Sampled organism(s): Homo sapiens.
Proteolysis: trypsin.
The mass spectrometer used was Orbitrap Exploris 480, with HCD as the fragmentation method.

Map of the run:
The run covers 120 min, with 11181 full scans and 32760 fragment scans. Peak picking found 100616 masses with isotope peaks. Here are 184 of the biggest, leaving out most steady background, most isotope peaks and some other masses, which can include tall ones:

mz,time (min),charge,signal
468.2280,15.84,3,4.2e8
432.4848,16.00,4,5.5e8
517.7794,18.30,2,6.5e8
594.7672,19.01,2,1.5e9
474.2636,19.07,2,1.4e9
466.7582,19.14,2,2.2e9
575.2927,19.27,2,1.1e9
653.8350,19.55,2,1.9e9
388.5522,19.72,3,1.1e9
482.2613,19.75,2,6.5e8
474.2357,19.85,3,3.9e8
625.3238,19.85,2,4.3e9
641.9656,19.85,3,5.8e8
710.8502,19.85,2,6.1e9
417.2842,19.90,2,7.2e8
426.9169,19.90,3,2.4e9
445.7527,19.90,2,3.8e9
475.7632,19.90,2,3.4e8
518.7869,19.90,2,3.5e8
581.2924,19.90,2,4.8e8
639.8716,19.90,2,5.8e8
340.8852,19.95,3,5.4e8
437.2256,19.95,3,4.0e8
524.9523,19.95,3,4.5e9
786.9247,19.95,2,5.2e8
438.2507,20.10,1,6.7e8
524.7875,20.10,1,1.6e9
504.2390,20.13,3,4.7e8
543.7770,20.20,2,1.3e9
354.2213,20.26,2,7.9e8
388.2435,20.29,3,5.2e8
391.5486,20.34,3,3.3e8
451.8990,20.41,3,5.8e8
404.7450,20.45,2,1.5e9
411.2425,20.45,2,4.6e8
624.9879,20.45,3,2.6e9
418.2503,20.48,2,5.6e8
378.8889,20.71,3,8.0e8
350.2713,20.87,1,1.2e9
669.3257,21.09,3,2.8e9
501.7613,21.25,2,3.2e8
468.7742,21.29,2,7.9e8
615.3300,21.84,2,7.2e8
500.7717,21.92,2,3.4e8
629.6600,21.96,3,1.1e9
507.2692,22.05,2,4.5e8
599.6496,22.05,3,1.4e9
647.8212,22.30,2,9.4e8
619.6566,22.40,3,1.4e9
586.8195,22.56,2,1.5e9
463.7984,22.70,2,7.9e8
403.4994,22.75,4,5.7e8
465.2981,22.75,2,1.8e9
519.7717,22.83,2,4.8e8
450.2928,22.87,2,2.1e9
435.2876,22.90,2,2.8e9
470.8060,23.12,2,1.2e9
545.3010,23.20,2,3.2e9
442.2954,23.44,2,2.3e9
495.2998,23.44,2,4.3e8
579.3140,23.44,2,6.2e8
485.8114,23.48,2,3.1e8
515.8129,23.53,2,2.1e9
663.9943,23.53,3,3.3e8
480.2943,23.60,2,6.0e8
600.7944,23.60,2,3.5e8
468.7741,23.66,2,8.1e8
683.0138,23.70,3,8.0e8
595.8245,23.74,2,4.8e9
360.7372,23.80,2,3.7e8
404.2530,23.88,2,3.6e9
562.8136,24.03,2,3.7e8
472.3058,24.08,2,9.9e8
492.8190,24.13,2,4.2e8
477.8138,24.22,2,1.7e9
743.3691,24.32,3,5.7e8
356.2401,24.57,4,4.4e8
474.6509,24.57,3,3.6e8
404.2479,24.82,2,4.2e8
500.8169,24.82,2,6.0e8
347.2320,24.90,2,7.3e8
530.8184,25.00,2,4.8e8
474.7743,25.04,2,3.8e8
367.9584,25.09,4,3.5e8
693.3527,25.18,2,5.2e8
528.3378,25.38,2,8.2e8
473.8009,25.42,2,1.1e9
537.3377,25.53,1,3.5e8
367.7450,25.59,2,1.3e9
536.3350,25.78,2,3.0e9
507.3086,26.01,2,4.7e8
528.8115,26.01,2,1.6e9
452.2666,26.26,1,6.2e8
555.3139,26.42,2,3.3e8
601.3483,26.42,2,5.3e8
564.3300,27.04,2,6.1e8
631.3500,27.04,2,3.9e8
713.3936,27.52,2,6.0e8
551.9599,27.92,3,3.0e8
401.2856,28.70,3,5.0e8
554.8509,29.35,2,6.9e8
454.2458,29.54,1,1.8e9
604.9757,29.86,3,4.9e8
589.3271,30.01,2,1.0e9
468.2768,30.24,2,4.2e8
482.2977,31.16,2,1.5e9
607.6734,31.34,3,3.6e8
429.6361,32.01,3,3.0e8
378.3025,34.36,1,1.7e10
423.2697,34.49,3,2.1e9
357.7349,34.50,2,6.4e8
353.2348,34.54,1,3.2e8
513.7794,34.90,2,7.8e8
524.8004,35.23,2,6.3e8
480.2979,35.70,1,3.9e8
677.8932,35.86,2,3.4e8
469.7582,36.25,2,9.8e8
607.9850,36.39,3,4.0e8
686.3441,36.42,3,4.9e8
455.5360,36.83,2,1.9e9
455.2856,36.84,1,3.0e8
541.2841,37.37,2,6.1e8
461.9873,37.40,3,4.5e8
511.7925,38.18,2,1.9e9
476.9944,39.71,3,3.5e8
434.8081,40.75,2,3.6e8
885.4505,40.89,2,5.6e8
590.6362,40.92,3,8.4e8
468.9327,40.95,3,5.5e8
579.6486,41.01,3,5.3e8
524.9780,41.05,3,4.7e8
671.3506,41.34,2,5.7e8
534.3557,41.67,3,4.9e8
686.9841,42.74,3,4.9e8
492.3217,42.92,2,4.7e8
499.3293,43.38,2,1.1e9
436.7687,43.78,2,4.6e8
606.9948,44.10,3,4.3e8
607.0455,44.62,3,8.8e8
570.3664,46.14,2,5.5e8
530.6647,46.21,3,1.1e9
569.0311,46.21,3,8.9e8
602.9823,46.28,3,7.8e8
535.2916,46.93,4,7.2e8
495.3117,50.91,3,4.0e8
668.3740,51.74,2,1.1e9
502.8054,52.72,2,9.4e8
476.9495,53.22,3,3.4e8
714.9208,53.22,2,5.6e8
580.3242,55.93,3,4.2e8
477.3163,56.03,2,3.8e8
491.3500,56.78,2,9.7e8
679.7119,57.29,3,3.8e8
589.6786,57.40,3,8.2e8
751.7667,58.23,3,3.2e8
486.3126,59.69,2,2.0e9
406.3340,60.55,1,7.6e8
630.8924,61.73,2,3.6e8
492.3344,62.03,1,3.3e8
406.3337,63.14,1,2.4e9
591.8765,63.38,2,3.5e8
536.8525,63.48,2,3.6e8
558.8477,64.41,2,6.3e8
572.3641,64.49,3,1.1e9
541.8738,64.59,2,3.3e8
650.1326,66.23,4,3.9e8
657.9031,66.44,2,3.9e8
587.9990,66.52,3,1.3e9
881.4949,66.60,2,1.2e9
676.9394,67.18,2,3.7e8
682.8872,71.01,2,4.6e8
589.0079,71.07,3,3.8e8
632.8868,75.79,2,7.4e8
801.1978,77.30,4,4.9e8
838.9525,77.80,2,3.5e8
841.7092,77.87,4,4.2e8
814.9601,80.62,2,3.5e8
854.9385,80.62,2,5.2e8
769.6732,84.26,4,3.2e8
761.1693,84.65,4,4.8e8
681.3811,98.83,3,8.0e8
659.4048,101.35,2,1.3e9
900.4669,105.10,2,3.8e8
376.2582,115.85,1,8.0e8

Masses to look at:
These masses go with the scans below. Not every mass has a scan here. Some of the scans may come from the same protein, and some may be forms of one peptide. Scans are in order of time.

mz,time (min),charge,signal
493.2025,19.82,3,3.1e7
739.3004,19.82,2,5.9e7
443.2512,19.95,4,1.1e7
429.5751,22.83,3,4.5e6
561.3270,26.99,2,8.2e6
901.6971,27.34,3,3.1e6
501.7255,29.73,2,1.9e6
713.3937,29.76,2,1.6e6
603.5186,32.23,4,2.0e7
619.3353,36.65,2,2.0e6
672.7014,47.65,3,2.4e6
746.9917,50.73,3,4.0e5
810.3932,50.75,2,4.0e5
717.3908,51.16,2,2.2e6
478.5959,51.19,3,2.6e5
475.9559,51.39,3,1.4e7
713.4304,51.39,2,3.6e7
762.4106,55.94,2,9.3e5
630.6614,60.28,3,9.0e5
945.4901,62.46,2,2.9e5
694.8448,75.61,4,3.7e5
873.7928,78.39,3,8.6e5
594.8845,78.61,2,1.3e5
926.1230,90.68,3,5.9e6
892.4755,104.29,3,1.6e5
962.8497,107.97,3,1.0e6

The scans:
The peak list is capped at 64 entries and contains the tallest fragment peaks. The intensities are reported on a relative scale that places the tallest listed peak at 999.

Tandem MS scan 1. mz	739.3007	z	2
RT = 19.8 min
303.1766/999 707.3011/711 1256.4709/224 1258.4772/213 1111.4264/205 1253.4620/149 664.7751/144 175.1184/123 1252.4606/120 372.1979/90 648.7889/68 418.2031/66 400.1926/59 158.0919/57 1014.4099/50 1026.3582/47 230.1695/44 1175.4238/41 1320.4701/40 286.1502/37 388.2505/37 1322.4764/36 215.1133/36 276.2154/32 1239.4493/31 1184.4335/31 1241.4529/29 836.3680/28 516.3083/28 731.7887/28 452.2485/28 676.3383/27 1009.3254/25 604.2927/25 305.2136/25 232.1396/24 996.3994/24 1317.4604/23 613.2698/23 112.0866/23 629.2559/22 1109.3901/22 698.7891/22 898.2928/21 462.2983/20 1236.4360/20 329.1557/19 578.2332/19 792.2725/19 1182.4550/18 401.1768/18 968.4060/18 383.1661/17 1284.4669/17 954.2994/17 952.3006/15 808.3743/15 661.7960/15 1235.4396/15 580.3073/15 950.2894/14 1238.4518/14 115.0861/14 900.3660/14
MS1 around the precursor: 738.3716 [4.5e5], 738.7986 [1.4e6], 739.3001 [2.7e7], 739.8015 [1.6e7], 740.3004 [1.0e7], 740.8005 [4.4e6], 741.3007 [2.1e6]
Labelled peaks: Imm-R-NH3 at 112.0866, y1-NH3 at 158.0919, y1 at 175.1184, y2-NH3 at 215.1133, y2 at 232.1396, y3-NH3 at 286.1502, y3 at 303.1766, whole tag at 305.2136, y4-H2O at 400.1926, y4-NH3 at 401.1768, y4 at 418.2031, b1 at 452.2485, b2-CH4SO at 516.3083, y5 at 578.2332, b2 at 580.3073, b3-CH4SO at 676.3383, prec-CH4SO²⁺ at 707.3011, b4-CH4SO at 836.3680, y7 at 898.2928, b4 at 900.3660, b5-CH4SO at 996.3994, y8-NH3 at 1009.3254, y8 at 1026.3582, b6-CH4SO at 1111.4264, b6 at 1175.4238, b7-CH4SO at 1182.4550
Match: (+304.21)-M(+15.99)QC(+57.02)C(+57.02)C(+57.02)DAGR, confident, 99%

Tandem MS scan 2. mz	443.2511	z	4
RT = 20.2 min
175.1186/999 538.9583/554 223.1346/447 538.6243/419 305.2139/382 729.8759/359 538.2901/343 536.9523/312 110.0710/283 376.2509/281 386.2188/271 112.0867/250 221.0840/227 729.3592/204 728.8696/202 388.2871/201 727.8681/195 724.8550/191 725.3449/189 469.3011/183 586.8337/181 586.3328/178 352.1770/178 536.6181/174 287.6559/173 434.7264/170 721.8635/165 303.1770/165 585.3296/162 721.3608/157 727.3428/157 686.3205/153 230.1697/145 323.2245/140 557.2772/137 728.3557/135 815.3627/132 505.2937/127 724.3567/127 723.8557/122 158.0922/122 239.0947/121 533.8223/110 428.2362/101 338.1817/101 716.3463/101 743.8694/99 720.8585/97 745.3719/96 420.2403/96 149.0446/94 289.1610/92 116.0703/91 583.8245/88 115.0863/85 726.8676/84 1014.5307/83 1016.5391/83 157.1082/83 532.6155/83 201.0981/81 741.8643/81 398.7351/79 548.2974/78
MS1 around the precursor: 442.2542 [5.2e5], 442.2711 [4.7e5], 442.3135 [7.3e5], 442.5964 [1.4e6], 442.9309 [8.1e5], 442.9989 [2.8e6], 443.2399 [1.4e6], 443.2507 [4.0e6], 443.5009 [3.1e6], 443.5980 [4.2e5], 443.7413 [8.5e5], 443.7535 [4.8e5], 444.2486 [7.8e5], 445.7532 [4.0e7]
Labelled peaks: Imm-R-NH3 at 112.0867, y1-H2O at 157.1082, y1-NH3 at 158.0922, y1 at 175.1186, y3²⁺ at 223.1346, y4²⁺ at 287.6559, whole tag at 305.2139, y5²⁺ at 352.1770, b1 at 376.2509, y3-NH3 at 428.2362, b3²⁺ at 469.3011, b2 at 505.2937, b4²⁺ at 533.8223, y4-NH3 at 557.2772, y5-NH3 at 686.3205, y6-NH3 at 815.3627
Match: (+304.21)-AEK(+304.21)EEENRR with an M+1 precursor, confident, 99%

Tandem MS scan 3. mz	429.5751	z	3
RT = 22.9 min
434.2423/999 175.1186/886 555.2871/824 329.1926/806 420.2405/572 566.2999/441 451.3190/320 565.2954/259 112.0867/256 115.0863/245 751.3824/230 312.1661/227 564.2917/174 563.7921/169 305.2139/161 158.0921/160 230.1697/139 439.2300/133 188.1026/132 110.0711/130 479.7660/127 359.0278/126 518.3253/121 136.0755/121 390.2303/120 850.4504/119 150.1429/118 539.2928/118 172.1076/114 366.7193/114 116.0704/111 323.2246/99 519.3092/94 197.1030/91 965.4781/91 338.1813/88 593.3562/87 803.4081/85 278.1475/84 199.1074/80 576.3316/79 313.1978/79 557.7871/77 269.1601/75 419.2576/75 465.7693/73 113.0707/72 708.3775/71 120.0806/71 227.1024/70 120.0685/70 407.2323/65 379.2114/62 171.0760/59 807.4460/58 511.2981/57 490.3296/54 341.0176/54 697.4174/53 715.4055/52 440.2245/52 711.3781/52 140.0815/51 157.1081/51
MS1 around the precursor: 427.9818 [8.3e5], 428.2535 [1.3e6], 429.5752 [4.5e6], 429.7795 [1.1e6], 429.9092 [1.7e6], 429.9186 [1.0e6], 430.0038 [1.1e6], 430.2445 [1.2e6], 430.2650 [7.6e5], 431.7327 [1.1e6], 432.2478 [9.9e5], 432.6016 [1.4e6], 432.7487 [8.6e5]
Labelled peaks: Imm-R-NH3 at 112.0867, y1-H2O at 157.1081, y1-NH3 at 158.0921, y1 at 175.1186, internal PQ(+0.98)-CO at 199.1074, internal PQ(+0.98) at 227.1024, y5²⁺ at 278.1475, whole tag at 305.2139, y3-NH3 at 312.1661, internal VGR at 313.1978, y3 at 329.1926, b4²⁺ at 366.7193, b1 at 420.2405, y8²⁺ at 434.2423, y4-H2O at 440.2245, b6²⁺ at 479.7660, b2 at 519.3092, y5 at 555.2871, b3 at 576.3316, b4-NH3 at 715.4055, y7-NH3 at 751.3824, y8-NH3 at 850.4504
Match: (+304.21)-DVGRPQ(+0.98)PGR, fairly confident, 95%

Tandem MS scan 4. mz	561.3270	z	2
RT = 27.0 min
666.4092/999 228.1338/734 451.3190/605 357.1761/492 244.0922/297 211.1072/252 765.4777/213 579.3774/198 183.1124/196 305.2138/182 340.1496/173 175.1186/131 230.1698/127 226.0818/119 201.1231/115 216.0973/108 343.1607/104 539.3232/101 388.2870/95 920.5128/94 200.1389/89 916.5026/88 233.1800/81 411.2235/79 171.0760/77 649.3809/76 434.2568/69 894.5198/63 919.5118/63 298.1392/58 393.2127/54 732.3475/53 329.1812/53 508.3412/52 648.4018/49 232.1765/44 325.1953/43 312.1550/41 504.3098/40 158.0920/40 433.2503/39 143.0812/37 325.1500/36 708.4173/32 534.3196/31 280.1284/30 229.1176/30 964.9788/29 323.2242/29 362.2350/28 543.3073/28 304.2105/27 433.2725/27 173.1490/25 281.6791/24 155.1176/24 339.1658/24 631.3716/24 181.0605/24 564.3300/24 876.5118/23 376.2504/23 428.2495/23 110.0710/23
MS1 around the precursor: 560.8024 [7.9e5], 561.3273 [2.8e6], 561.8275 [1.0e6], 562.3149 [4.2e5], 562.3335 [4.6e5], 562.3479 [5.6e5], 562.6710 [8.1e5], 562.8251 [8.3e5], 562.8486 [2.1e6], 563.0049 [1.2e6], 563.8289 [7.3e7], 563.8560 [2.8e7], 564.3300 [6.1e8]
Labelled peaks: a2 at 200.1389, internal EV-CO at 201.1231, b2-NH3 at 211.1072, internal SQ at 216.0973, internal NE-H2O at 226.0818, b2 at 228.1338, internal EV at 229.1176, internal NE at 244.0922, whole tag at 305.2138, internal NEV-H2O at 325.1500, a3 at 329.1812, b3-H2O at 339.1658, b3-NH3 at 340.1496, internal NEV at 343.1607, b3 at 357.1761, y1 at 451.3190, y2 at 579.3774, y3-H2O at 648.4018, y3-NH3 at 649.3809, y3 at 666.4092, y4 at 765.4777, y5-H2O at 876.5118, y5 at 894.5198
Match: LNEVSQK(+304.21), confident, 99%

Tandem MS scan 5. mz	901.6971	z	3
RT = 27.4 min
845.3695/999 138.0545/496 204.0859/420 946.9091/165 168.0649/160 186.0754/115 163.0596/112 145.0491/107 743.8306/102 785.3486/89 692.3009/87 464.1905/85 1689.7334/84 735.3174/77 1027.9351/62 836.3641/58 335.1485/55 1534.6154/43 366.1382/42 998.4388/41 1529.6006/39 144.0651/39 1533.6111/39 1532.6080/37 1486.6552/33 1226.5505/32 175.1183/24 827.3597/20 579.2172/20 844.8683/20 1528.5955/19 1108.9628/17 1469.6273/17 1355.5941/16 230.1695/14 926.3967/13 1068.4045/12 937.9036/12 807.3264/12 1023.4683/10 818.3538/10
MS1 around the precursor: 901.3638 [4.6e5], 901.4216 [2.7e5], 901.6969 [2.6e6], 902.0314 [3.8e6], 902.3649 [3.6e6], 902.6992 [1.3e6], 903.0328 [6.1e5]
Labelled peaks: ox HexNAc fragment at 138.0545, ox HexNAc fragment at 144.0651, ox HexNAc-2H2O at 168.0649, y1 at 175.1183, ox HexNAc-H2O at 186.0754, ox HexNAc at 204.0859, y2 at 335.1485, ox HexHexNAc at 366.1382, y3 at 464.1905, y4 at 579.2172, y5 at 692.3009, Y0²⁺ at 743.8306, y6 at 807.3264, Y1²⁺ at 845.3695, Y2²⁺ at 946.9091, b6 at 1023.4683, Y3²⁺ at 1027.9351, y8 at 1068.4045, Y4²⁺ at 1108.9628, Y0 at 1486.6552, Y1 at 1689.7334
Match: (+304.21)-N(+1216.42)C(+57.02)TDIDEC(+57.02)R, fairly confident, 90%

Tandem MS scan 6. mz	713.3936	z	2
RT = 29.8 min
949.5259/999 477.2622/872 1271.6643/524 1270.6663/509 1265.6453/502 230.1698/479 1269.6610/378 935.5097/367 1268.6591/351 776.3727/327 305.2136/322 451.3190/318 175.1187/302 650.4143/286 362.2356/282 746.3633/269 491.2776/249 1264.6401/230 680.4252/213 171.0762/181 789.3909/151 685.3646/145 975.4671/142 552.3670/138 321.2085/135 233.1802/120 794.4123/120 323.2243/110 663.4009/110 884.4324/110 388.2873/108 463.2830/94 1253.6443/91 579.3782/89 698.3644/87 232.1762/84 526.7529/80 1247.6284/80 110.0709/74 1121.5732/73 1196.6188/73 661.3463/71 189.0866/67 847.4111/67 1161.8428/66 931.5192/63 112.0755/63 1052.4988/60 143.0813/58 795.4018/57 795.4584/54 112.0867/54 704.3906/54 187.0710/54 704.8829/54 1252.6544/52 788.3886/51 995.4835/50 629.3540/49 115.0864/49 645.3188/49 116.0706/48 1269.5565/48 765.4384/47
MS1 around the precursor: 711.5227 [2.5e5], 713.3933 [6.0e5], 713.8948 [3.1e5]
Labelled peaks: whole tag at 305.2136, b1 at 362.2356, y1 at 451.3190, b2 at 477.2622, y2 at 552.3670, y3-NH3 at 663.4009, y3 at 680.4252, prec-H2O²⁺ at 704.3906, prec-NH3²⁺ at 704.8829, b5 at 746.3633, y4 at 795.4584, y6-H2O at 931.5192, y6 at 949.5259, b7 at 975.4671
Match: (+304.21)-GDPGDQTK(+304.21), confident, 99%

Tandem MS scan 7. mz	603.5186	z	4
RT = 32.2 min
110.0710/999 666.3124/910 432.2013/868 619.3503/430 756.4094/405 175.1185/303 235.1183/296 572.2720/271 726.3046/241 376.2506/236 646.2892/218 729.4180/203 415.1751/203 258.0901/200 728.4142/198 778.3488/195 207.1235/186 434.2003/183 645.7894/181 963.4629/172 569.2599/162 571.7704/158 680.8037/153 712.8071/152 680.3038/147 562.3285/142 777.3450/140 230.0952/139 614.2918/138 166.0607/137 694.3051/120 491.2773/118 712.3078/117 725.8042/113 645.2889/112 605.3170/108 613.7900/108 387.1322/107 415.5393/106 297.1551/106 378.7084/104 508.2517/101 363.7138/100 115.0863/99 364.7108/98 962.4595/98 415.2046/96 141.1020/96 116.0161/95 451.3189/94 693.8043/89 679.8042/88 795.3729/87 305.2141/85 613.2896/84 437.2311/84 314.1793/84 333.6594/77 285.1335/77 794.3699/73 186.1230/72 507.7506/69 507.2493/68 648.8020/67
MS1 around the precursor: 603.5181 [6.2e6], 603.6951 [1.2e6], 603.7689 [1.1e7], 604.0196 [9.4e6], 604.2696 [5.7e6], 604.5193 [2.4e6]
Labelled peaks: Imm-H at 110.0710, y1 at 175.1185, internal HP-CO at 207.1235, internal PC(+57.02)-CO at 230.0952, internal HP at 235.1183, internal PC(+57.02) at 258.0901, y4²⁺ at 285.1335, internal PAQ at 297.1551, whole tag at 305.2141, y5²⁺ at 333.6594, b1 at 376.2506, b4²⁺ at 378.7084, internal PC(+57.02)E at 387.1322, y3-NH3 at 415.1751, y3 at 432.2013, b6²⁺ at 507.2493, b6²⁺+i at 507.7506, b2 at 562.3285, y4 at 569.2599, b7²⁺ at 571.7704, b3 at 619.3503, b8²⁺ at 645.2889, y5 at 666.3124, a4 at 728.4142, b4 at 756.4094, y6-NH3 at 777.3450, y6 at 794.3699, y8 at 962.4595
Match: (+304.21)-AWGHPC(+57.02)EM(+15.99)C(+57.02)PAQPHPC(+57.02)R, confident, 99%

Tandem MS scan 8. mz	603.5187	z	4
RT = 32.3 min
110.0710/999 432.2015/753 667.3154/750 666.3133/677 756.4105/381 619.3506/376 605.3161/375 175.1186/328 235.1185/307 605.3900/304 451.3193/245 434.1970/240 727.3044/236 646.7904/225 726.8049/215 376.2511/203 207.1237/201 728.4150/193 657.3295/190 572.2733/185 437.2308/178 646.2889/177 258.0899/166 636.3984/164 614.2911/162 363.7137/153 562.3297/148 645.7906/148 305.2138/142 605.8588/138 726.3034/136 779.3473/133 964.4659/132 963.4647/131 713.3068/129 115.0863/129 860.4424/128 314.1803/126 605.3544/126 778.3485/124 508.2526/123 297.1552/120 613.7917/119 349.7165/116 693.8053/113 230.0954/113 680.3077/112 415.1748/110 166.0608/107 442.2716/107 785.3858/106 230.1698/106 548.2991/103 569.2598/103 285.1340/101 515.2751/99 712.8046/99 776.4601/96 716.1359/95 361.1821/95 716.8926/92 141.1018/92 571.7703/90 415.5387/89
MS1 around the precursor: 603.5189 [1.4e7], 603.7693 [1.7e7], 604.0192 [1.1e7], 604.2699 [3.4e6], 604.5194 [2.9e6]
The same precursor as scan 7 and at about the same time. Recurring here: that scan's b3, b4, b7²⁺, y1, y3, y4, y4²⁺ and y5.
Labelled peaks: Imm-H at 110.0710, y1 at 175.1186, y4²⁺ at 285.1340, internal PAQ at 297.1552, whole tag at 305.2138, b1 at 376.2511, y3-NH3 at 415.1748, y3 at 432.2015, b2 at 562.3297, y4 at 569.2598, b7²⁺ at 571.7703, b3 at 619.3506, y5 at 666.3133, a4 at 728.4150, b4 at 756.4105
Match: (+304.21)-AWGHPC(+57.02)EM(+15.99)C(+57.02)PAQPHPC(+57.02)R, confident, 99%

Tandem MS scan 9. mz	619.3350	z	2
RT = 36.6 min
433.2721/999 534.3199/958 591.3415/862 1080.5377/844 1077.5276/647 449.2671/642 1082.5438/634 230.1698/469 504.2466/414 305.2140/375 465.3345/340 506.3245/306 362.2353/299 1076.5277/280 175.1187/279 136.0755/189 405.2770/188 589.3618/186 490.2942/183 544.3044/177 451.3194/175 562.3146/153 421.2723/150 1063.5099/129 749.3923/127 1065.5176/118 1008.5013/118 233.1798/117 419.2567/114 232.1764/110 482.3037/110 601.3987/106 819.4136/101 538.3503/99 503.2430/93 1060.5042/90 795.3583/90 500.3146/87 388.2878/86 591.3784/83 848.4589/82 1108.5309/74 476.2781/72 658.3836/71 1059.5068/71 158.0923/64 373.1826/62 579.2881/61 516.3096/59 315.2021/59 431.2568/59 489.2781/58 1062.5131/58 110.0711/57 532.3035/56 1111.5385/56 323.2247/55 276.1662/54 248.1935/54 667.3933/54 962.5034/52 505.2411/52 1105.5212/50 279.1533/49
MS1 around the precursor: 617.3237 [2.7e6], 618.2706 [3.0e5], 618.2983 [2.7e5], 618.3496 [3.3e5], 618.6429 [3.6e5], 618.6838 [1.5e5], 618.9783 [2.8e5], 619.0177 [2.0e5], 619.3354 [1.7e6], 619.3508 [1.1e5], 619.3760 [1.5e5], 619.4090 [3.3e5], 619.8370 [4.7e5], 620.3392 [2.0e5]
Labelled peaks: y1-NH3 at 158.0923, y1 at 175.1187, y2 at 276.1662, whole tag at 305.2140, y3-NH3 at 373.1826, b1 at 419.2567, b2 at 476.2781, y4 at 489.2781, b3 at 589.3618, b4 at 749.3923, y7 at 819.4136, b5 at 848.4589, b6 at 962.5034
Match: (+304.21)-NGLC(+57.02)VNTR, fairly confident, 90%

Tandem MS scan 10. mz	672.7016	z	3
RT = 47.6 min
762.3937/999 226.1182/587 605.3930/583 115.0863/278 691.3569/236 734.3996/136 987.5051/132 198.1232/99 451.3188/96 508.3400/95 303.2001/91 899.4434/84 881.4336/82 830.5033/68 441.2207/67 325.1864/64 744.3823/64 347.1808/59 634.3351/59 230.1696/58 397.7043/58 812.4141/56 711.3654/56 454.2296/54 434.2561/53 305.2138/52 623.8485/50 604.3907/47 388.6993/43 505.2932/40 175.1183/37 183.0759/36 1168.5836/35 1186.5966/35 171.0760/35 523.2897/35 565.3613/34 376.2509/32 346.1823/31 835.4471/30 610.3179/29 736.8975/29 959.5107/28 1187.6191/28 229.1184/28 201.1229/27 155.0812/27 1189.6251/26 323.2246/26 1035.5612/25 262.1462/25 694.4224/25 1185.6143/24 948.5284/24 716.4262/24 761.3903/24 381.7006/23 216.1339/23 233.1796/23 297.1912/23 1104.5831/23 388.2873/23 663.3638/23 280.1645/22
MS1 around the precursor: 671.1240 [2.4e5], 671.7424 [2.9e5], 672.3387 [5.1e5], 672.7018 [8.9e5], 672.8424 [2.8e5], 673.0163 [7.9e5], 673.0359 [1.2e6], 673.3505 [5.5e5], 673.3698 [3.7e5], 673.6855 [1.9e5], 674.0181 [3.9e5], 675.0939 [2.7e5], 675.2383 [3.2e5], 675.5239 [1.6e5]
Labelled peaks: y3²⁺ at 303.2001, whole tag at 305.2138, b1 at 376.2509, y1 at 451.3188, y2 at 508.3400, b2 at 523.2897, y3 at 605.3930, b3 at 610.3179, b4 at 711.3654, y4-NH3 at 716.4262, b5 at 812.4141, y5 at 830.5033, b6-CH4SO at 835.4471, b6-H2O at 881.4336, b6 at 899.4434, b7-CH4SO at 948.5284, b8-CH4SO at 1035.5612, b9-H2O at 1168.5836, b9 at 1186.5966
Match: (+304.21)-AM(+15.99)STTSISSPQPGK(+304.21), confident, 99%

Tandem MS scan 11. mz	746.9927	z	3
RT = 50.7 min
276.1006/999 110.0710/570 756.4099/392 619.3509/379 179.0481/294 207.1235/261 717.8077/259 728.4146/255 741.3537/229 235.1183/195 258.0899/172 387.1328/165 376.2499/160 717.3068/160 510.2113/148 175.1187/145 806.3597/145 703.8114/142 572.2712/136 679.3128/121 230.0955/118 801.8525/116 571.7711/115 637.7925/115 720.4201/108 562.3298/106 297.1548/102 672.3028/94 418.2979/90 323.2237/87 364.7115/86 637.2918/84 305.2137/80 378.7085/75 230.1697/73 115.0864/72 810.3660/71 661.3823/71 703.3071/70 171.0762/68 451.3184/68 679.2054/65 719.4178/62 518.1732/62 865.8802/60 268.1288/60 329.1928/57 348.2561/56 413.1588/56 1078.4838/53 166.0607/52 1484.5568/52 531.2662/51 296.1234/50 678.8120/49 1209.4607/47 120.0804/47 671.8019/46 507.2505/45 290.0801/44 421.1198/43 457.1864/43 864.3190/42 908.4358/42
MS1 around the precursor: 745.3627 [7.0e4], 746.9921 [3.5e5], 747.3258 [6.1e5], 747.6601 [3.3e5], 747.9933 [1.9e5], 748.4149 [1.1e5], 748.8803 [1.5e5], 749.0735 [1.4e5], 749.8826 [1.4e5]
Compared with scan 7, the neutral mass is about 172.09 Da lighter. Recurring here: that scan's b1, b2, b3, b4, b4²⁺, b6²⁺ and b7²⁺.
Labelled peaks: Imm-H at 110.0710, y1 at 179.0481, internal HP-CO at 207.1235, internal HP at 235.1183, y2-H2O at 258.0899, y2 at 276.1006, internal C(+57.02)E at 290.0801, internal PAQ at 297.1548, whole tag at 305.2137, a1 at 348.2561, b1 at 376.2499, b4²⁺ at 378.7085, internal PC(+57.02)E at 387.1328, y3 at 413.1588, internal C(+57.02)EM at 421.1198, internal C(+57.02)PAQ at 457.1864, b6²⁺ at 507.2505, y4 at 510.2113, internal PC(+57.02)EM at 518.1732, internal PAQPH at 531.2662, b2 at 562.3298, b7²⁺ at 571.7711, b7²⁺+i at 572.2712, b3 at 619.3509, b8²⁺ at 637.2918, b8²⁺+i at 637.7925, b9²⁺ at 717.3068, b9²⁺+i at 717.8077, a4 at 728.4146, b4 at 756.4099, y7 at 806.3597
Match: (+304.21)-AWGHPC(+57.02)EMC(+57.02)PAQPHPC(+57.02), confident, 99%

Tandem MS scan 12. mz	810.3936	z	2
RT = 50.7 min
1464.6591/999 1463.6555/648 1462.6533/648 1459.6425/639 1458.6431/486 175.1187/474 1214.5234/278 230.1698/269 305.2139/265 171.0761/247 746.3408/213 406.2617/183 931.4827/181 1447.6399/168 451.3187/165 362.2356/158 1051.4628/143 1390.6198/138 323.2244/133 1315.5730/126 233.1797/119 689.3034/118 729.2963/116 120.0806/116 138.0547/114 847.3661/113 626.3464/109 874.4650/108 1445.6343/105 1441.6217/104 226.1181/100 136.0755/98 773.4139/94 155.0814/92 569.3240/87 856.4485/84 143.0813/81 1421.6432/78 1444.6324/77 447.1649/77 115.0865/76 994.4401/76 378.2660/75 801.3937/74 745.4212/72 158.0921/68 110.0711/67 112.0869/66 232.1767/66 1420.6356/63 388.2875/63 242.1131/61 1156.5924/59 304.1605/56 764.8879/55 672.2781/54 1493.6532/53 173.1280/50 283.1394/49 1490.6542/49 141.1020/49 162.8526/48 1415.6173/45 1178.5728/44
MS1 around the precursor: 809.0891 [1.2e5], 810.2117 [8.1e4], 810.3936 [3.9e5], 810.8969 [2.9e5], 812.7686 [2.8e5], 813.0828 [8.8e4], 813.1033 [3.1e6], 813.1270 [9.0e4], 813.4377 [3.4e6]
Labelled peaks: Imm-R-NH3 at 112.0869, Imm-F at 120.0806, Imm-Y at 136.0755, y1-NH3 at 158.0921, y1 at 175.1187, internal GPQ at 283.1394, y2 at 304.1605, whole tag at 305.2139, a1 at 378.2660, b1 at 406.2617, y3-NH3 at 447.1649, b2 at 569.3240, b3 at 626.3464, y5-NH3 at 672.2781, y5 at 689.3034, y6-NH3 at 729.2963, a4 at 745.4212, b4 at 773.4139, prec-H2O²⁺ at 801.3937, y7 at 847.3661, b5-H2O at 856.4485, b5 at 874.4650, b6 at 931.4827, y8 at 994.4401, y9 at 1051.4628, b8 at 1156.5924, y10 at 1214.5234
Match: (+304.21)-TYGFTGPQC(+57.02)ER, confident, 99%

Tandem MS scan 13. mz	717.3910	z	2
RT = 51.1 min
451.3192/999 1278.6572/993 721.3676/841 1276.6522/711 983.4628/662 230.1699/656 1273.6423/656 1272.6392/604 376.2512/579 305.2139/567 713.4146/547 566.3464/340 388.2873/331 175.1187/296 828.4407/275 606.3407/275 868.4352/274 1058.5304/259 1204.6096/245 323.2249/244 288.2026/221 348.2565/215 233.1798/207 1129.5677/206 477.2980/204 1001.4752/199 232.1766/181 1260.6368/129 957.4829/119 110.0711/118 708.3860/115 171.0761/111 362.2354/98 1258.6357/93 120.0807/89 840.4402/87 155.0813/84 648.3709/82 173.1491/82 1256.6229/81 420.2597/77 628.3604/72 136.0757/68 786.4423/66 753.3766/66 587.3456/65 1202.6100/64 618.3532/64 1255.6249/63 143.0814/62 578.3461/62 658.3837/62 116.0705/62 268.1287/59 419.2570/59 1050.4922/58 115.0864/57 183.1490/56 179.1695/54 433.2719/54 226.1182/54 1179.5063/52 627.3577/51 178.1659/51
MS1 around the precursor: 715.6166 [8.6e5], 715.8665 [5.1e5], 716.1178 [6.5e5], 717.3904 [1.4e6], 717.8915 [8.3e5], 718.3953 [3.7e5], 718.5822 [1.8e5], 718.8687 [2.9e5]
Labelled peaks: Imm-F at 120.0807, whole tag at 305.2139, a1 at 348.2565, b1 at 376.2512, y1 at 451.3192, b2 at 477.2980, y2 at 566.3464, a3 at 578.3461, b3 at 606.3407, prec-H2O²⁺ at 708.3860, y3 at 713.4146, b4 at 721.3676, y4 at 828.4407, a5 at 840.4402, b5 at 868.4352, y5 at 957.4829, b6 at 983.4628, y6 at 1058.5304
Match: (+304.21)-ATEDFN(+0.98)K(+304.21), confident, 99%

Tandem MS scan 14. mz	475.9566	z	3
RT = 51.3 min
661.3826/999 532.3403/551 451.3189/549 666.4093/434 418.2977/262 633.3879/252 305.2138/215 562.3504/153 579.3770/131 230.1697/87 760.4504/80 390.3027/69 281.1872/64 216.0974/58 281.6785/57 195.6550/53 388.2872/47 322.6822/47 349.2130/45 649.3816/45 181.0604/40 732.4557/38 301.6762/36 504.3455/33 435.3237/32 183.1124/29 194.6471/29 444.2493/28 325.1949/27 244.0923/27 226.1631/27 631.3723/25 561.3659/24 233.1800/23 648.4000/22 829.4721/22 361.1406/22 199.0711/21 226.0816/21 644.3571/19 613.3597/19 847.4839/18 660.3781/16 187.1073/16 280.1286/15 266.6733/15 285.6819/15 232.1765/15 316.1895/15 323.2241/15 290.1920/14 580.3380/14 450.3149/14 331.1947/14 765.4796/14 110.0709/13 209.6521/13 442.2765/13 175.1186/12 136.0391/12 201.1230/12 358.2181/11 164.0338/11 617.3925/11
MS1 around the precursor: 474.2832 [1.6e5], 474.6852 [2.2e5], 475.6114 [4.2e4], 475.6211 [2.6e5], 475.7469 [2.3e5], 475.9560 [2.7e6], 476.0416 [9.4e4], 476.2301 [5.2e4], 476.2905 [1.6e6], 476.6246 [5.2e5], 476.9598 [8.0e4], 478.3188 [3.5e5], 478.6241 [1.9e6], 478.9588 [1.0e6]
Relative to scan 4, the neutral mass is about 304.21 Da heavier. Shared peaks include scan 4's y1, y2, y3 and y4. Shifted by that mass: scan 4's b2 to 532.3403, b3 to 661.3826.
Labelled peaks: internal VS at 187.1073, internal SQ at 216.0974, internal NE-H2O at 226.0816, y1²⁺ at 226.1631, internal NE at 244.0923, y2-NH3²⁺ at 281.6785, y2²⁺ at 290.1920, whole tag at 305.2138, y3-NH3²⁺ at 325.1949, a1 at 390.3027, b1 at 418.2977, y1 at 451.3189, a2 at 504.3455, b2 at 532.3403, y2-H2O at 561.3659, y2-NH3 at 562.3504, y2 at 579.3770, a3 at 633.3879, b3-NH3 at 644.3571, y3-H2O at 648.4000, y3-NH3 at 649.3816, b3 at 661.3826, y3 at 666.4093, a4 at 732.4557, b4 at 760.4504, y4 at 765.4796, b5-H2O at 829.4721, b5 at 847.4839
Match: (+304.21)-LNEVSQK(+304.21), confident, 99%

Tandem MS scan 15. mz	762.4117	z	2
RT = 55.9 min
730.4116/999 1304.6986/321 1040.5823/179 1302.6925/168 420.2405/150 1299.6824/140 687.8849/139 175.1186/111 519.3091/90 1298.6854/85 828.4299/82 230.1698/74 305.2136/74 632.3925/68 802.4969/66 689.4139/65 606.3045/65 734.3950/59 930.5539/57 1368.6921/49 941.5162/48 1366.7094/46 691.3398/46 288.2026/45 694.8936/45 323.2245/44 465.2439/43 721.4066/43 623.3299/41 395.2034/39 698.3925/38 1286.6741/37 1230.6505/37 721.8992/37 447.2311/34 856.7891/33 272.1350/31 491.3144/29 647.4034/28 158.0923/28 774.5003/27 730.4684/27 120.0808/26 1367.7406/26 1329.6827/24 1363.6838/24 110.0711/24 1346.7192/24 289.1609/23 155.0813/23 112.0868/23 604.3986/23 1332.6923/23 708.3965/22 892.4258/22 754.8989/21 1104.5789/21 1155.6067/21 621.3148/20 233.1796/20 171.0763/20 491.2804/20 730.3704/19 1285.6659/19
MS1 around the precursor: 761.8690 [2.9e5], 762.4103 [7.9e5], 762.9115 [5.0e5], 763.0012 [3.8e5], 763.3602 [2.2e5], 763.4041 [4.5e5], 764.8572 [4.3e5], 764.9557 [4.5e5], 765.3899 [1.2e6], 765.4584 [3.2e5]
Labelled peaks: Imm-R-NH3 at 112.0868, y1-NH3 at 158.0923, y1 at 175.1186, y2-NH3 at 272.1350, y2 at 289.1609, whole tag at 305.2136, b1 at 420.2405, y4 at 447.2311, a2 at 491.3144, b2 at 519.3091, a3 at 604.3986, b3 at 632.3925, b4 at 689.4139, prec-CH4SO²⁺ at 730.4116, a5 at 774.5003, b5 at 802.4969, y8-CH4SO at 828.4299, y8 at 892.4258, b6 at 930.5539, y9-CH4SO at 941.5162, y10-CH4SO at 1040.5823, y10 at 1104.5789
Match: (+304.21)-N(+0.98)VIGLQM(+15.99)GTNR, confident, 99%

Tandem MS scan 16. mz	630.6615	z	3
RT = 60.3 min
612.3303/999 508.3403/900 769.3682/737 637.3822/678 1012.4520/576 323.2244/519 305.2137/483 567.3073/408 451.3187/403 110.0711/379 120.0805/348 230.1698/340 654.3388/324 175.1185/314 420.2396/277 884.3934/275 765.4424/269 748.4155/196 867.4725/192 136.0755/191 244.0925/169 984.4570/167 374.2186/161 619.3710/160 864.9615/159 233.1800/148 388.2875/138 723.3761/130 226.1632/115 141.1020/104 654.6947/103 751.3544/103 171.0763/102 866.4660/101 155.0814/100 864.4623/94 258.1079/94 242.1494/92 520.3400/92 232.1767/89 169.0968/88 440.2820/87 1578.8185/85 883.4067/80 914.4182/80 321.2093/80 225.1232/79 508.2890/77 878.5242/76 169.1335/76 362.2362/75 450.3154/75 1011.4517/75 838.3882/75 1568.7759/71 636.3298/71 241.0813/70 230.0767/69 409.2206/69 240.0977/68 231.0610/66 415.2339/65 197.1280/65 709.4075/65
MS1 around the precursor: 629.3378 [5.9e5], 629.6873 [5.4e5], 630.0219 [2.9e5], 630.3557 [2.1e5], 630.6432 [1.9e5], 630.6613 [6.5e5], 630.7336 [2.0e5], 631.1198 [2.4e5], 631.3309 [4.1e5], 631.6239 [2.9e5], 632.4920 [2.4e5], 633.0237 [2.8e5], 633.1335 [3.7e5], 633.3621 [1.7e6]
Labelled peaks: Imm-F at 120.0805, y1²⁺ at 226.1632, internal DN(+0.98) at 231.0610, internal QE-H2O at 240.0977, internal QL at 242.1494, internal N(+0.98)Q at 244.0925, internal QE at 258.1079, whole tag at 305.2137, y4-H2O²⁺ at 374.2186, b1 at 420.2396, y1 at 451.3187, y2 at 508.3403, b2 at 567.3073, y3-H2O at 619.3710, b3-H2O at 636.3298, y3 at 637.3822, b3 at 654.3388, y4-NH3 at 748.4155, b4-H2O at 751.3544, y4 at 765.4424, b4 at 769.3682, y5 at 878.5242, b5 at 884.3934, a6 at 984.4570, b6 at 1012.4520
Match: (+304.21)-N(+0.98)FSDN(+0.98)QLQEGK(+304.21), leaning, 75%; (+304.21)-N(+0.98)FSDNQ(+0.98)LQEGK(+304.21), doubtful, 20%

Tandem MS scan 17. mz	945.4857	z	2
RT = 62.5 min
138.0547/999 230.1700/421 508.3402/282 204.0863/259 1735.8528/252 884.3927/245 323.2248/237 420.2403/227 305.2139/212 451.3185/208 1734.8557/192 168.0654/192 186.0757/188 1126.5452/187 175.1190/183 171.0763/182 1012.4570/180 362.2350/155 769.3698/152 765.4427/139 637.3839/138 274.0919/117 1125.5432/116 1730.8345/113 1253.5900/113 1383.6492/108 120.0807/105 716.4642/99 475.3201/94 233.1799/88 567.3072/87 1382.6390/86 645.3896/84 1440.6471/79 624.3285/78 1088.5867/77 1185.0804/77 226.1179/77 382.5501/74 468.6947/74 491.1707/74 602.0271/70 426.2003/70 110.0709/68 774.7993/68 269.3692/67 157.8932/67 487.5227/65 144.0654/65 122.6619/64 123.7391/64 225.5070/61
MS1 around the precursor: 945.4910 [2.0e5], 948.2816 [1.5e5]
Labelled peaks: Imm-F at 120.0807, whole tag at 305.2139, b1 at 420.2403, y1 at 451.3185, y2 at 508.3402, b2 at 567.3072, y3 at 637.3839, y4 at 765.4427, b4 at 769.3698, b5 at 884.3927, b6 at 1012.4570, b7 at 1125.5432, b8 at 1253.5900, b9 at 1382.6390, b9+i at 1383.6492
Match: (+304.21)-N(+0.98)FSDN(+0.98)QLQEGK(+304.21), confident, 98%

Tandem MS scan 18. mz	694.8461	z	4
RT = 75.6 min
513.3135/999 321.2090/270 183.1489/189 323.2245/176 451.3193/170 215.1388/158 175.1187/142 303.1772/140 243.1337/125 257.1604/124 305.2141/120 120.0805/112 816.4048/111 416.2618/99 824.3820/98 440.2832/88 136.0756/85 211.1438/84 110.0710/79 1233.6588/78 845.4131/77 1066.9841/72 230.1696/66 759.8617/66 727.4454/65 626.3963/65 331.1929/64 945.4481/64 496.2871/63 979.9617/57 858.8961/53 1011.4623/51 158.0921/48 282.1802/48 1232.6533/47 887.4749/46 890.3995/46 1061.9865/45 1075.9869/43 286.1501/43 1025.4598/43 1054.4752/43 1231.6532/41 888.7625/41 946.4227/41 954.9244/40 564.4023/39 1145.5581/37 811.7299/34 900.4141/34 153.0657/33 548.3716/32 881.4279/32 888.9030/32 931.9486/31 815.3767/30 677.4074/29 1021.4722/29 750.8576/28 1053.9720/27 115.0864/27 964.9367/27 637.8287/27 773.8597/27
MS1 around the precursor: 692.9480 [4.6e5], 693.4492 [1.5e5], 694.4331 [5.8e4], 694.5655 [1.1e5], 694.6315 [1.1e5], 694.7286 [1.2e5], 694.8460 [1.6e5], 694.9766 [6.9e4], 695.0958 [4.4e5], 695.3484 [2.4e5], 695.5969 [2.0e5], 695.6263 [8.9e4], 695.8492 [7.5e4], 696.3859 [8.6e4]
Labelled peaks: Imm-F at 120.0805, Imm-Y at 136.0756, y1-NH3 at 158.0921, y1 at 175.1187, internal LP-CO at 183.1489, internal LP at 211.1438, internal TL at 215.1388, y5²⁺ at 257.1604, internal PIA at 282.1802, y3-NH3 at 286.1501, y3 at 303.1772, whole tag at 305.2141, y4 at 416.2618, y5-NH3 at 496.2871, y5 at 513.3135, y6 at 626.3963, y7 at 727.4454, b10²⁺ at 816.4048, y8 at 887.4749, b12²⁺ at 945.4481, b13²⁺ at 1025.4598, b14-H2O²⁺ at 1066.9841, b14²⁺ at 1075.9869, y10 at 1145.5581
Match: (+304.21)-LETC(+57.02)FLRYEDEEC(+57.02)TLPIAGR, fairly confident, 90%

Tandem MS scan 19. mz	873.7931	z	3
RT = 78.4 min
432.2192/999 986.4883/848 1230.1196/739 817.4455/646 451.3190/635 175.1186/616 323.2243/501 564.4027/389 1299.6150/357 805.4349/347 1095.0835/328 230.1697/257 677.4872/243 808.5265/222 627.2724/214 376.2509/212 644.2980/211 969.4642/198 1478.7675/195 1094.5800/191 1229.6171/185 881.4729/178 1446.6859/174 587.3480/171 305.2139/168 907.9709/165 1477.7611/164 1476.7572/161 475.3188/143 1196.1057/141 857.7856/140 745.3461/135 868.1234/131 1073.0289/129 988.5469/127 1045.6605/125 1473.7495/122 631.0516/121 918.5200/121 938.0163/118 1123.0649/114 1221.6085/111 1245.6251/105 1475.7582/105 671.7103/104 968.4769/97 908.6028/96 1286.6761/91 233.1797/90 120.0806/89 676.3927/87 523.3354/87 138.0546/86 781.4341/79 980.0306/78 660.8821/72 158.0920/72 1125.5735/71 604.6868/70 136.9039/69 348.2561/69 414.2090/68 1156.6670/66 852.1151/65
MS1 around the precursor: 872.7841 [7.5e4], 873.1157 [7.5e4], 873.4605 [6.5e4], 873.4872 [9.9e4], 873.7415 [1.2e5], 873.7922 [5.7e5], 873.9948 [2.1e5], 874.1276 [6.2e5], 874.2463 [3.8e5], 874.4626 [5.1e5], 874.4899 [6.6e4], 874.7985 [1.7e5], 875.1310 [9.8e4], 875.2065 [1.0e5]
Labelled peaks: Imm-F at 120.0806, y1-NH3 at 158.0920, y1 at 175.1186, whole tag at 305.2139, a1 at 348.2561, b1 at 376.2509, y3-H2O at 414.2090, y3 at 432.2192, b2 at 475.3188, b8²⁺ at 587.3480, y5-NH3 at 627.2724, y5 at 644.2980, b9²⁺ at 660.8821, b4 at 676.3927, y6 at 745.3461, b5 at 805.4349, b12²⁺ at 817.4455, prec-NH3³⁺ at 868.1234, b13²⁺ at 881.4729, y15²⁺ at 907.9709, b6 at 918.5200, b14²⁺ at 938.0163, y8-H2O at 968.4769, y8-NH3 at 969.4642, b15-NH3²⁺ at 980.0306, y8 at 986.4883, b15²⁺ at 988.5469, y18²⁺ at 1073.0289, b17²⁺ at 1094.5800, b17²⁺+i at 1095.0835, b8-NH3 at 1156.6670, y11 at 1299.6150, y12 at 1446.6859
Match: (+304.21)-AVSNEIVRFPTDQLTPDQER, confident, 99%

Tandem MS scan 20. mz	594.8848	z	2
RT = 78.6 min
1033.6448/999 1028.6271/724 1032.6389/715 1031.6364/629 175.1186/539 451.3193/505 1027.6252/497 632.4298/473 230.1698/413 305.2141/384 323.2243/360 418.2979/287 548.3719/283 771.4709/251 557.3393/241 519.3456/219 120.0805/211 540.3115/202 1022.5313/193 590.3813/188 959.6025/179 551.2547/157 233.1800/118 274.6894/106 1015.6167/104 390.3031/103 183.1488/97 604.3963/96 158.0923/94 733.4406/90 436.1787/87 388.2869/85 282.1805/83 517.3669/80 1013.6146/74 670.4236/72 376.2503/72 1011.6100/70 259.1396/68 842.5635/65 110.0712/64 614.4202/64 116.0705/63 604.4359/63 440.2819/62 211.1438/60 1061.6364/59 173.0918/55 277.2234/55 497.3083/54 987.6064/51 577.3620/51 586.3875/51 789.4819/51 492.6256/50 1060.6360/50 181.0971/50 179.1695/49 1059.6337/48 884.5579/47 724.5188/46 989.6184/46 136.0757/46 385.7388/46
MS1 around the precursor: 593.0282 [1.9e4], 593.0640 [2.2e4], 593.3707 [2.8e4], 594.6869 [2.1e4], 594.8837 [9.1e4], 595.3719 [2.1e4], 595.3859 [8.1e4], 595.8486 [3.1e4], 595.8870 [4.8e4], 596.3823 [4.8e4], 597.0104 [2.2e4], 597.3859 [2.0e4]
Labelled peaks: y1-NH3 at 158.0923, y1 at 175.1186, y2-NH3 at 259.1396, internal PIA at 282.1805, whole tag at 305.2141, a1 at 390.3031, b1 at 418.2979, b2 at 519.3456, y5-NH3 at 540.3115, y5 at 557.3393, a3 at 604.4359, b3-H2O at 614.4202, b3 at 632.4298, y6 at 670.4236, y7 at 771.4709, b5 at 842.5635
Match: (+304.21)-ITIPIATR, fairly confident, 95%

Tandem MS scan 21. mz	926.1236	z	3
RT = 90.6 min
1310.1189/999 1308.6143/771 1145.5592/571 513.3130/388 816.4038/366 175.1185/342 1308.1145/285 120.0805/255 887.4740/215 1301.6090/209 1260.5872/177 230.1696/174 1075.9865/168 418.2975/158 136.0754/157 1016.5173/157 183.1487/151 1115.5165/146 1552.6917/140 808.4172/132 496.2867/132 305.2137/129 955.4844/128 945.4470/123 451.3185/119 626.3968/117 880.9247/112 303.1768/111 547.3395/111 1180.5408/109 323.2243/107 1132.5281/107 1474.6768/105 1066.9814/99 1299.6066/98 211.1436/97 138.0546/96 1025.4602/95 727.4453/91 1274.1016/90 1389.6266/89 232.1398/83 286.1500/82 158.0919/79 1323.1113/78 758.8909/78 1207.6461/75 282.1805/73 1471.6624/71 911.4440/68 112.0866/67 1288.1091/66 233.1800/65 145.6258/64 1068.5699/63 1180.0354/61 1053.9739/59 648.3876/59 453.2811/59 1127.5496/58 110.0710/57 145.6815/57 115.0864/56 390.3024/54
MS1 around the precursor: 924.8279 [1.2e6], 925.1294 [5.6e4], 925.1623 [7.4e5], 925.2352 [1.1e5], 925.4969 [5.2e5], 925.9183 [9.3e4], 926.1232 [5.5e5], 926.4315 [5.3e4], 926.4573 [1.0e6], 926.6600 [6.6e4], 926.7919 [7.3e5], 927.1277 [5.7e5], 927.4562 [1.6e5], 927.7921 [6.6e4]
Same neutral mass as scan 18, in a different charge state, but 15 min later. The peaks in common include that scan's b14²⁺, y1, y3, y5, y6, y7, y8 and y10.
Labelled peaks: Imm-R-NH3 at 112.0866, Imm-F at 120.0805, Imm-Y at 136.0754, y1-NH3 at 158.0919, y1 at 175.1185, internal LP-CO at 183.1487, internal LP at 211.1436, y2 at 232.1398, internal PIA at 282.1805, y3-NH3 at 286.1500, y3 at 303.1768, whole tag at 305.2137, a1 at 390.3024, b1 at 418.2975, y5-NH3 at 496.2867, y5 at 513.3130, b2 at 547.3395, y6 at 626.3968, b3 at 648.3876, y7 at 727.4453, b9²⁺ at 758.8909, b4 at 808.4172, b10²⁺ at 816.4038, b11²⁺ at 880.9247, y8 at 887.4740, y15²⁺ at 911.4440, b12²⁺ at 945.4470, b5 at 955.4844, y9 at 1016.5173, b13²⁺ at 1025.4602, b14-H2O²⁺ at 1066.9814, b6 at 1068.5699, b14²⁺ at 1075.9865, y18²⁺ at 1115.5165, y10-H2O at 1127.5496, b15²⁺ at 1132.5281, y10 at 1145.5592, y19²⁺ at 1180.0354, y19²⁺+i at 1180.5408, b7-NH3 at 1207.6461, y11 at 1260.5872, y12 at 1389.6266, y13 at 1552.6917
Match: (+304.21)-LETC(+57.02)FLRYEDEEC(+57.02)TLPIAGR, confident, 99%

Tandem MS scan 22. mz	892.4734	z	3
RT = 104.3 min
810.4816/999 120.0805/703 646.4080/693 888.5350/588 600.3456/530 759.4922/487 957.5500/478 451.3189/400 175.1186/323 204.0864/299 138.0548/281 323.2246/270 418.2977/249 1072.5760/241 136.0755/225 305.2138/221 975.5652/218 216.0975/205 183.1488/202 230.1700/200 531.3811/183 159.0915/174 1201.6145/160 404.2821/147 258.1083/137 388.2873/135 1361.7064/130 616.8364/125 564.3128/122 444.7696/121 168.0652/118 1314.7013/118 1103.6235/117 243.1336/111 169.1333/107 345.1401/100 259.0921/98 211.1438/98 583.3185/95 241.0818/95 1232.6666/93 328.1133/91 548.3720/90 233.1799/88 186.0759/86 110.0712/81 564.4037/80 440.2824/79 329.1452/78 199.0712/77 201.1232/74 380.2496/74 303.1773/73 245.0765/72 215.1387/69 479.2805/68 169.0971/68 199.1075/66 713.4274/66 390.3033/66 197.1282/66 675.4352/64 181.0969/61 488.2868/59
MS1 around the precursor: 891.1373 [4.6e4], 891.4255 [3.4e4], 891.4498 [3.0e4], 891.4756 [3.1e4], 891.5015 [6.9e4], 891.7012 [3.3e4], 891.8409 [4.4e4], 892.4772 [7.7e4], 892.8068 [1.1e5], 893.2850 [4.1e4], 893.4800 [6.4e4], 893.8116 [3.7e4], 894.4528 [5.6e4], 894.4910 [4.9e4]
Labelled peaks: Imm-F at 120.0805, y1 at 175.1186, internal PT-H2O at 181.0969, internal PL-CO at 183.1488, internal PT at 199.1075, internal TV at 201.1232, internal PL at 211.1438, internal IE-CO at 215.1387, internal SQ at 216.0975, internal EE-H2O at 241.0818, internal IE at 243.1336, internal ED at 245.0765, internal QE at 258.1083, internal EE at 259.0921, y2 at 303.1773, whole tag at 305.2138, internal ESQ at 345.1401, a1 at 390.3033, b1 at 418.2977, y8²⁺ at 479.2805, b2 at 531.3811, y5-NH3 at 583.3185, y5 at 600.3456, b3 at 646.4080, y6 at 713.4274, b4 at 759.4922, y7 at 810.4816, b5 at 888.5350, y8 at 957.5500, b6 at 975.5652, y9 at 1072.5760, b7 at 1103.6235, y10 at 1201.6145, b8 at 1232.6666, y11 at 1314.7013, b9 at 1361.7064
Match: (+304.21)-LLDIESQEELEDFPLPTVQR, confident, 99%

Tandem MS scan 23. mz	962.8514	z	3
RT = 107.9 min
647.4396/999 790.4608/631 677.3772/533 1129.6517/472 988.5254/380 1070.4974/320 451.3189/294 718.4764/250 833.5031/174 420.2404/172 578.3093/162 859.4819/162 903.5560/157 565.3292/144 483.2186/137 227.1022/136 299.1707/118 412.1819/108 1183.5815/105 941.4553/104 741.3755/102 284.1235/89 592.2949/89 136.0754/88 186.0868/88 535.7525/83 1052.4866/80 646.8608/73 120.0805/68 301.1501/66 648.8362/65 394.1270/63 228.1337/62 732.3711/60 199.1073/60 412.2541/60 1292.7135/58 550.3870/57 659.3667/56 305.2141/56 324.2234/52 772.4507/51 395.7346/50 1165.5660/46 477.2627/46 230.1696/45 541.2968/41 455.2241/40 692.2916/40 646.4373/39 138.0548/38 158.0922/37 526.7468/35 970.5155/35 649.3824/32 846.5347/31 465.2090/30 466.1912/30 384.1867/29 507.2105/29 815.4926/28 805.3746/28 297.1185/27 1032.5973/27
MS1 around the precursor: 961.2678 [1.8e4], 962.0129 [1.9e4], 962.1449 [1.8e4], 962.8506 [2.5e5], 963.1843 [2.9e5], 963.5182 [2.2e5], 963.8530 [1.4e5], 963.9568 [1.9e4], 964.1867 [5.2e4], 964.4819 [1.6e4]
Labelled peaks: Imm-Y at 136.0754, internal NA-CO at 158.0922, internal NA at 186.0868, internal PE-CO at 199.1073, internal PE at 227.1022, internal IN at 228.1337, internal PEG at 284.1235, internal INA at 299.1707, whole tag at 305.2141, y3²⁺ at 324.2234, internal LC(+47.98)E at 394.1270, internal PEGQ at 412.1819, internal LINA at 412.2541, b1 at 420.2404, y1 at 451.3189, b2 at 477.2627, internal PEGQA at 483.2186, internal LC(+47.98)EL at 507.2105, y2 at 550.3870, y8²⁺ at 565.3292, b3 at 578.3093, y9²⁺ at 646.8608, y3 at 647.4396, a4 at 649.3824, b4-H2O at 659.3667, b4 at 677.3772, y4 at 718.4764, b5-H2O at 772.4507, b5 at 790.4608, y5 at 846.5347, y6 at 903.5560, b6 at 941.4553, y7 at 1032.5973, b7-H2O at 1052.4866, b7 at 1070.4974, y8 at 1129.6517, b8-H2O at 1165.5660, b8 at 1183.5815, y9 at 1292.7135
Match: (+304.21)-DGTVLC(+47.98)ELINALYPEGQAPVK(+304.21), fairly confident, 90%

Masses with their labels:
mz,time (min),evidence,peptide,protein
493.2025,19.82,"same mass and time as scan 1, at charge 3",(+304.21)-M(+15.99)QC(+57.02)C(+57.02)C(+57.02)DAGR,FBN1
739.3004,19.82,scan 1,(+304.21)-M(+15.99)QC(+57.02)C(+57.02)C(+57.02)DAGR,FBN1
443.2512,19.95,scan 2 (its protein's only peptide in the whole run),(+304.21)-AEK(+304.21)EEENRR with an M+1 precursor,DBNL (rests on one peptide)
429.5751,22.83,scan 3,(+304.21)-DVGRPQ(+0.98)PGR,TAGLN2
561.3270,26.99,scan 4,LNEVSQK(+304.21),FBN1
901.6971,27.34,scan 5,(+304.21)-N(+1216.42)C(+57.02)TDIDEC(+57.02)R,FBN1 (or a close relative)
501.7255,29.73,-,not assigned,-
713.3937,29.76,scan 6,(+304.21)-GDPGDQTK(+304.21),FAM120A
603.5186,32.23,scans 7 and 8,(+304.21)-AWGHPC(+57.02)EM(+15.99)C(+57.02)PAQPHPC(+57.02)R,FBN1
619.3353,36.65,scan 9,(+304.21)-NGLC(+57.02)VNTR,FBN1
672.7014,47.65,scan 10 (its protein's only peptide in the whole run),(+304.21)-AM(+15.99)STTSISSPQPGK(+304.21),DBNL (rests on one peptide)
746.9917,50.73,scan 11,(+304.21)-AWGHPC(+57.02)EMC(+57.02)PAQPHPC(+57.02),FBN1
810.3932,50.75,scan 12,(+304.21)-TYGFTGPQC(+57.02)ER,FBN1
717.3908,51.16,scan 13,(+304.21)-ATEDFN(+0.98)K(+304.21),FBN1
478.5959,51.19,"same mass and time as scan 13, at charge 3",(+304.21)-ATEDFN(+0.98)K(+304.21),FBN1
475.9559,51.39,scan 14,(+304.21)-LNEVSQK(+304.21),FBN1
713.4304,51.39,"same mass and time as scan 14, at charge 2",(+304.21)-LNEVSQK(+304.21),FBN1
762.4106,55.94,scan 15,(+304.21)-N(+0.98)VIGLQM(+15.99)GTNR,TAGLN2
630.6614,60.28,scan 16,(+304.21)-N(+0.98)FSDN(+0.98)QLQEGK(+304.21) (site uncertain),TAGLN2
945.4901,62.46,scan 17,(+304.21)-N(+0.98)FSDN(+0.98)QLQEGK(+304.21),TAGLN2
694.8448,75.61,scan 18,(+304.21)-LETC(+57.02)FLRYEDEEC(+57.02)TLPIAGR,FBN1
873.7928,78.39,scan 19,(+304.21)-AVSNEIVRFPTDQLTPDQER,MPO
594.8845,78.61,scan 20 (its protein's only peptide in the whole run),(+304.21)-ITIPIATR,ITGA11 (rests on one peptide)
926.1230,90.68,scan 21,(+304.21)-LETC(+57.02)FLRYEDEEC(+57.02)TLPIAGR,FBN1
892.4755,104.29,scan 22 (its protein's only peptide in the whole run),(+304.21)-LLDIESQEELEDFPLPTVQR,EPS8L2 (rests on one peptide)
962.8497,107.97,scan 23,(+304.21)-DGTVLC(+47.98)ELINALYPEGQAPVK(+304.21),TAGLN2

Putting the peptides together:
- Scans 1, 4, 5, 7, 8, 9, 11, 12, 13, 14, 18 and 21: 9 peptides of Fibrillin-1 (FBN1, P35555). These scans cover residues 169-179, 216-232, 279-285, 356-364, 381-387, 923-930, 955-974 and 1067-1075 of its 2871 residues. 1 of the peptides could also come from a close relative.
- Scans 2 and 10: 2 peptides of Drebrin-like protein (DBNL, Q9UJU6). These scans cover residues 183-191 and 267-280 of its 430 residues.
- Scans 3, 15, 16, 17 and 23: 4 peptides of Transgelin-2 (TAGLN2, P37802). These scans cover residues 41-49, 58-78 and 161-182 of its 199 residues.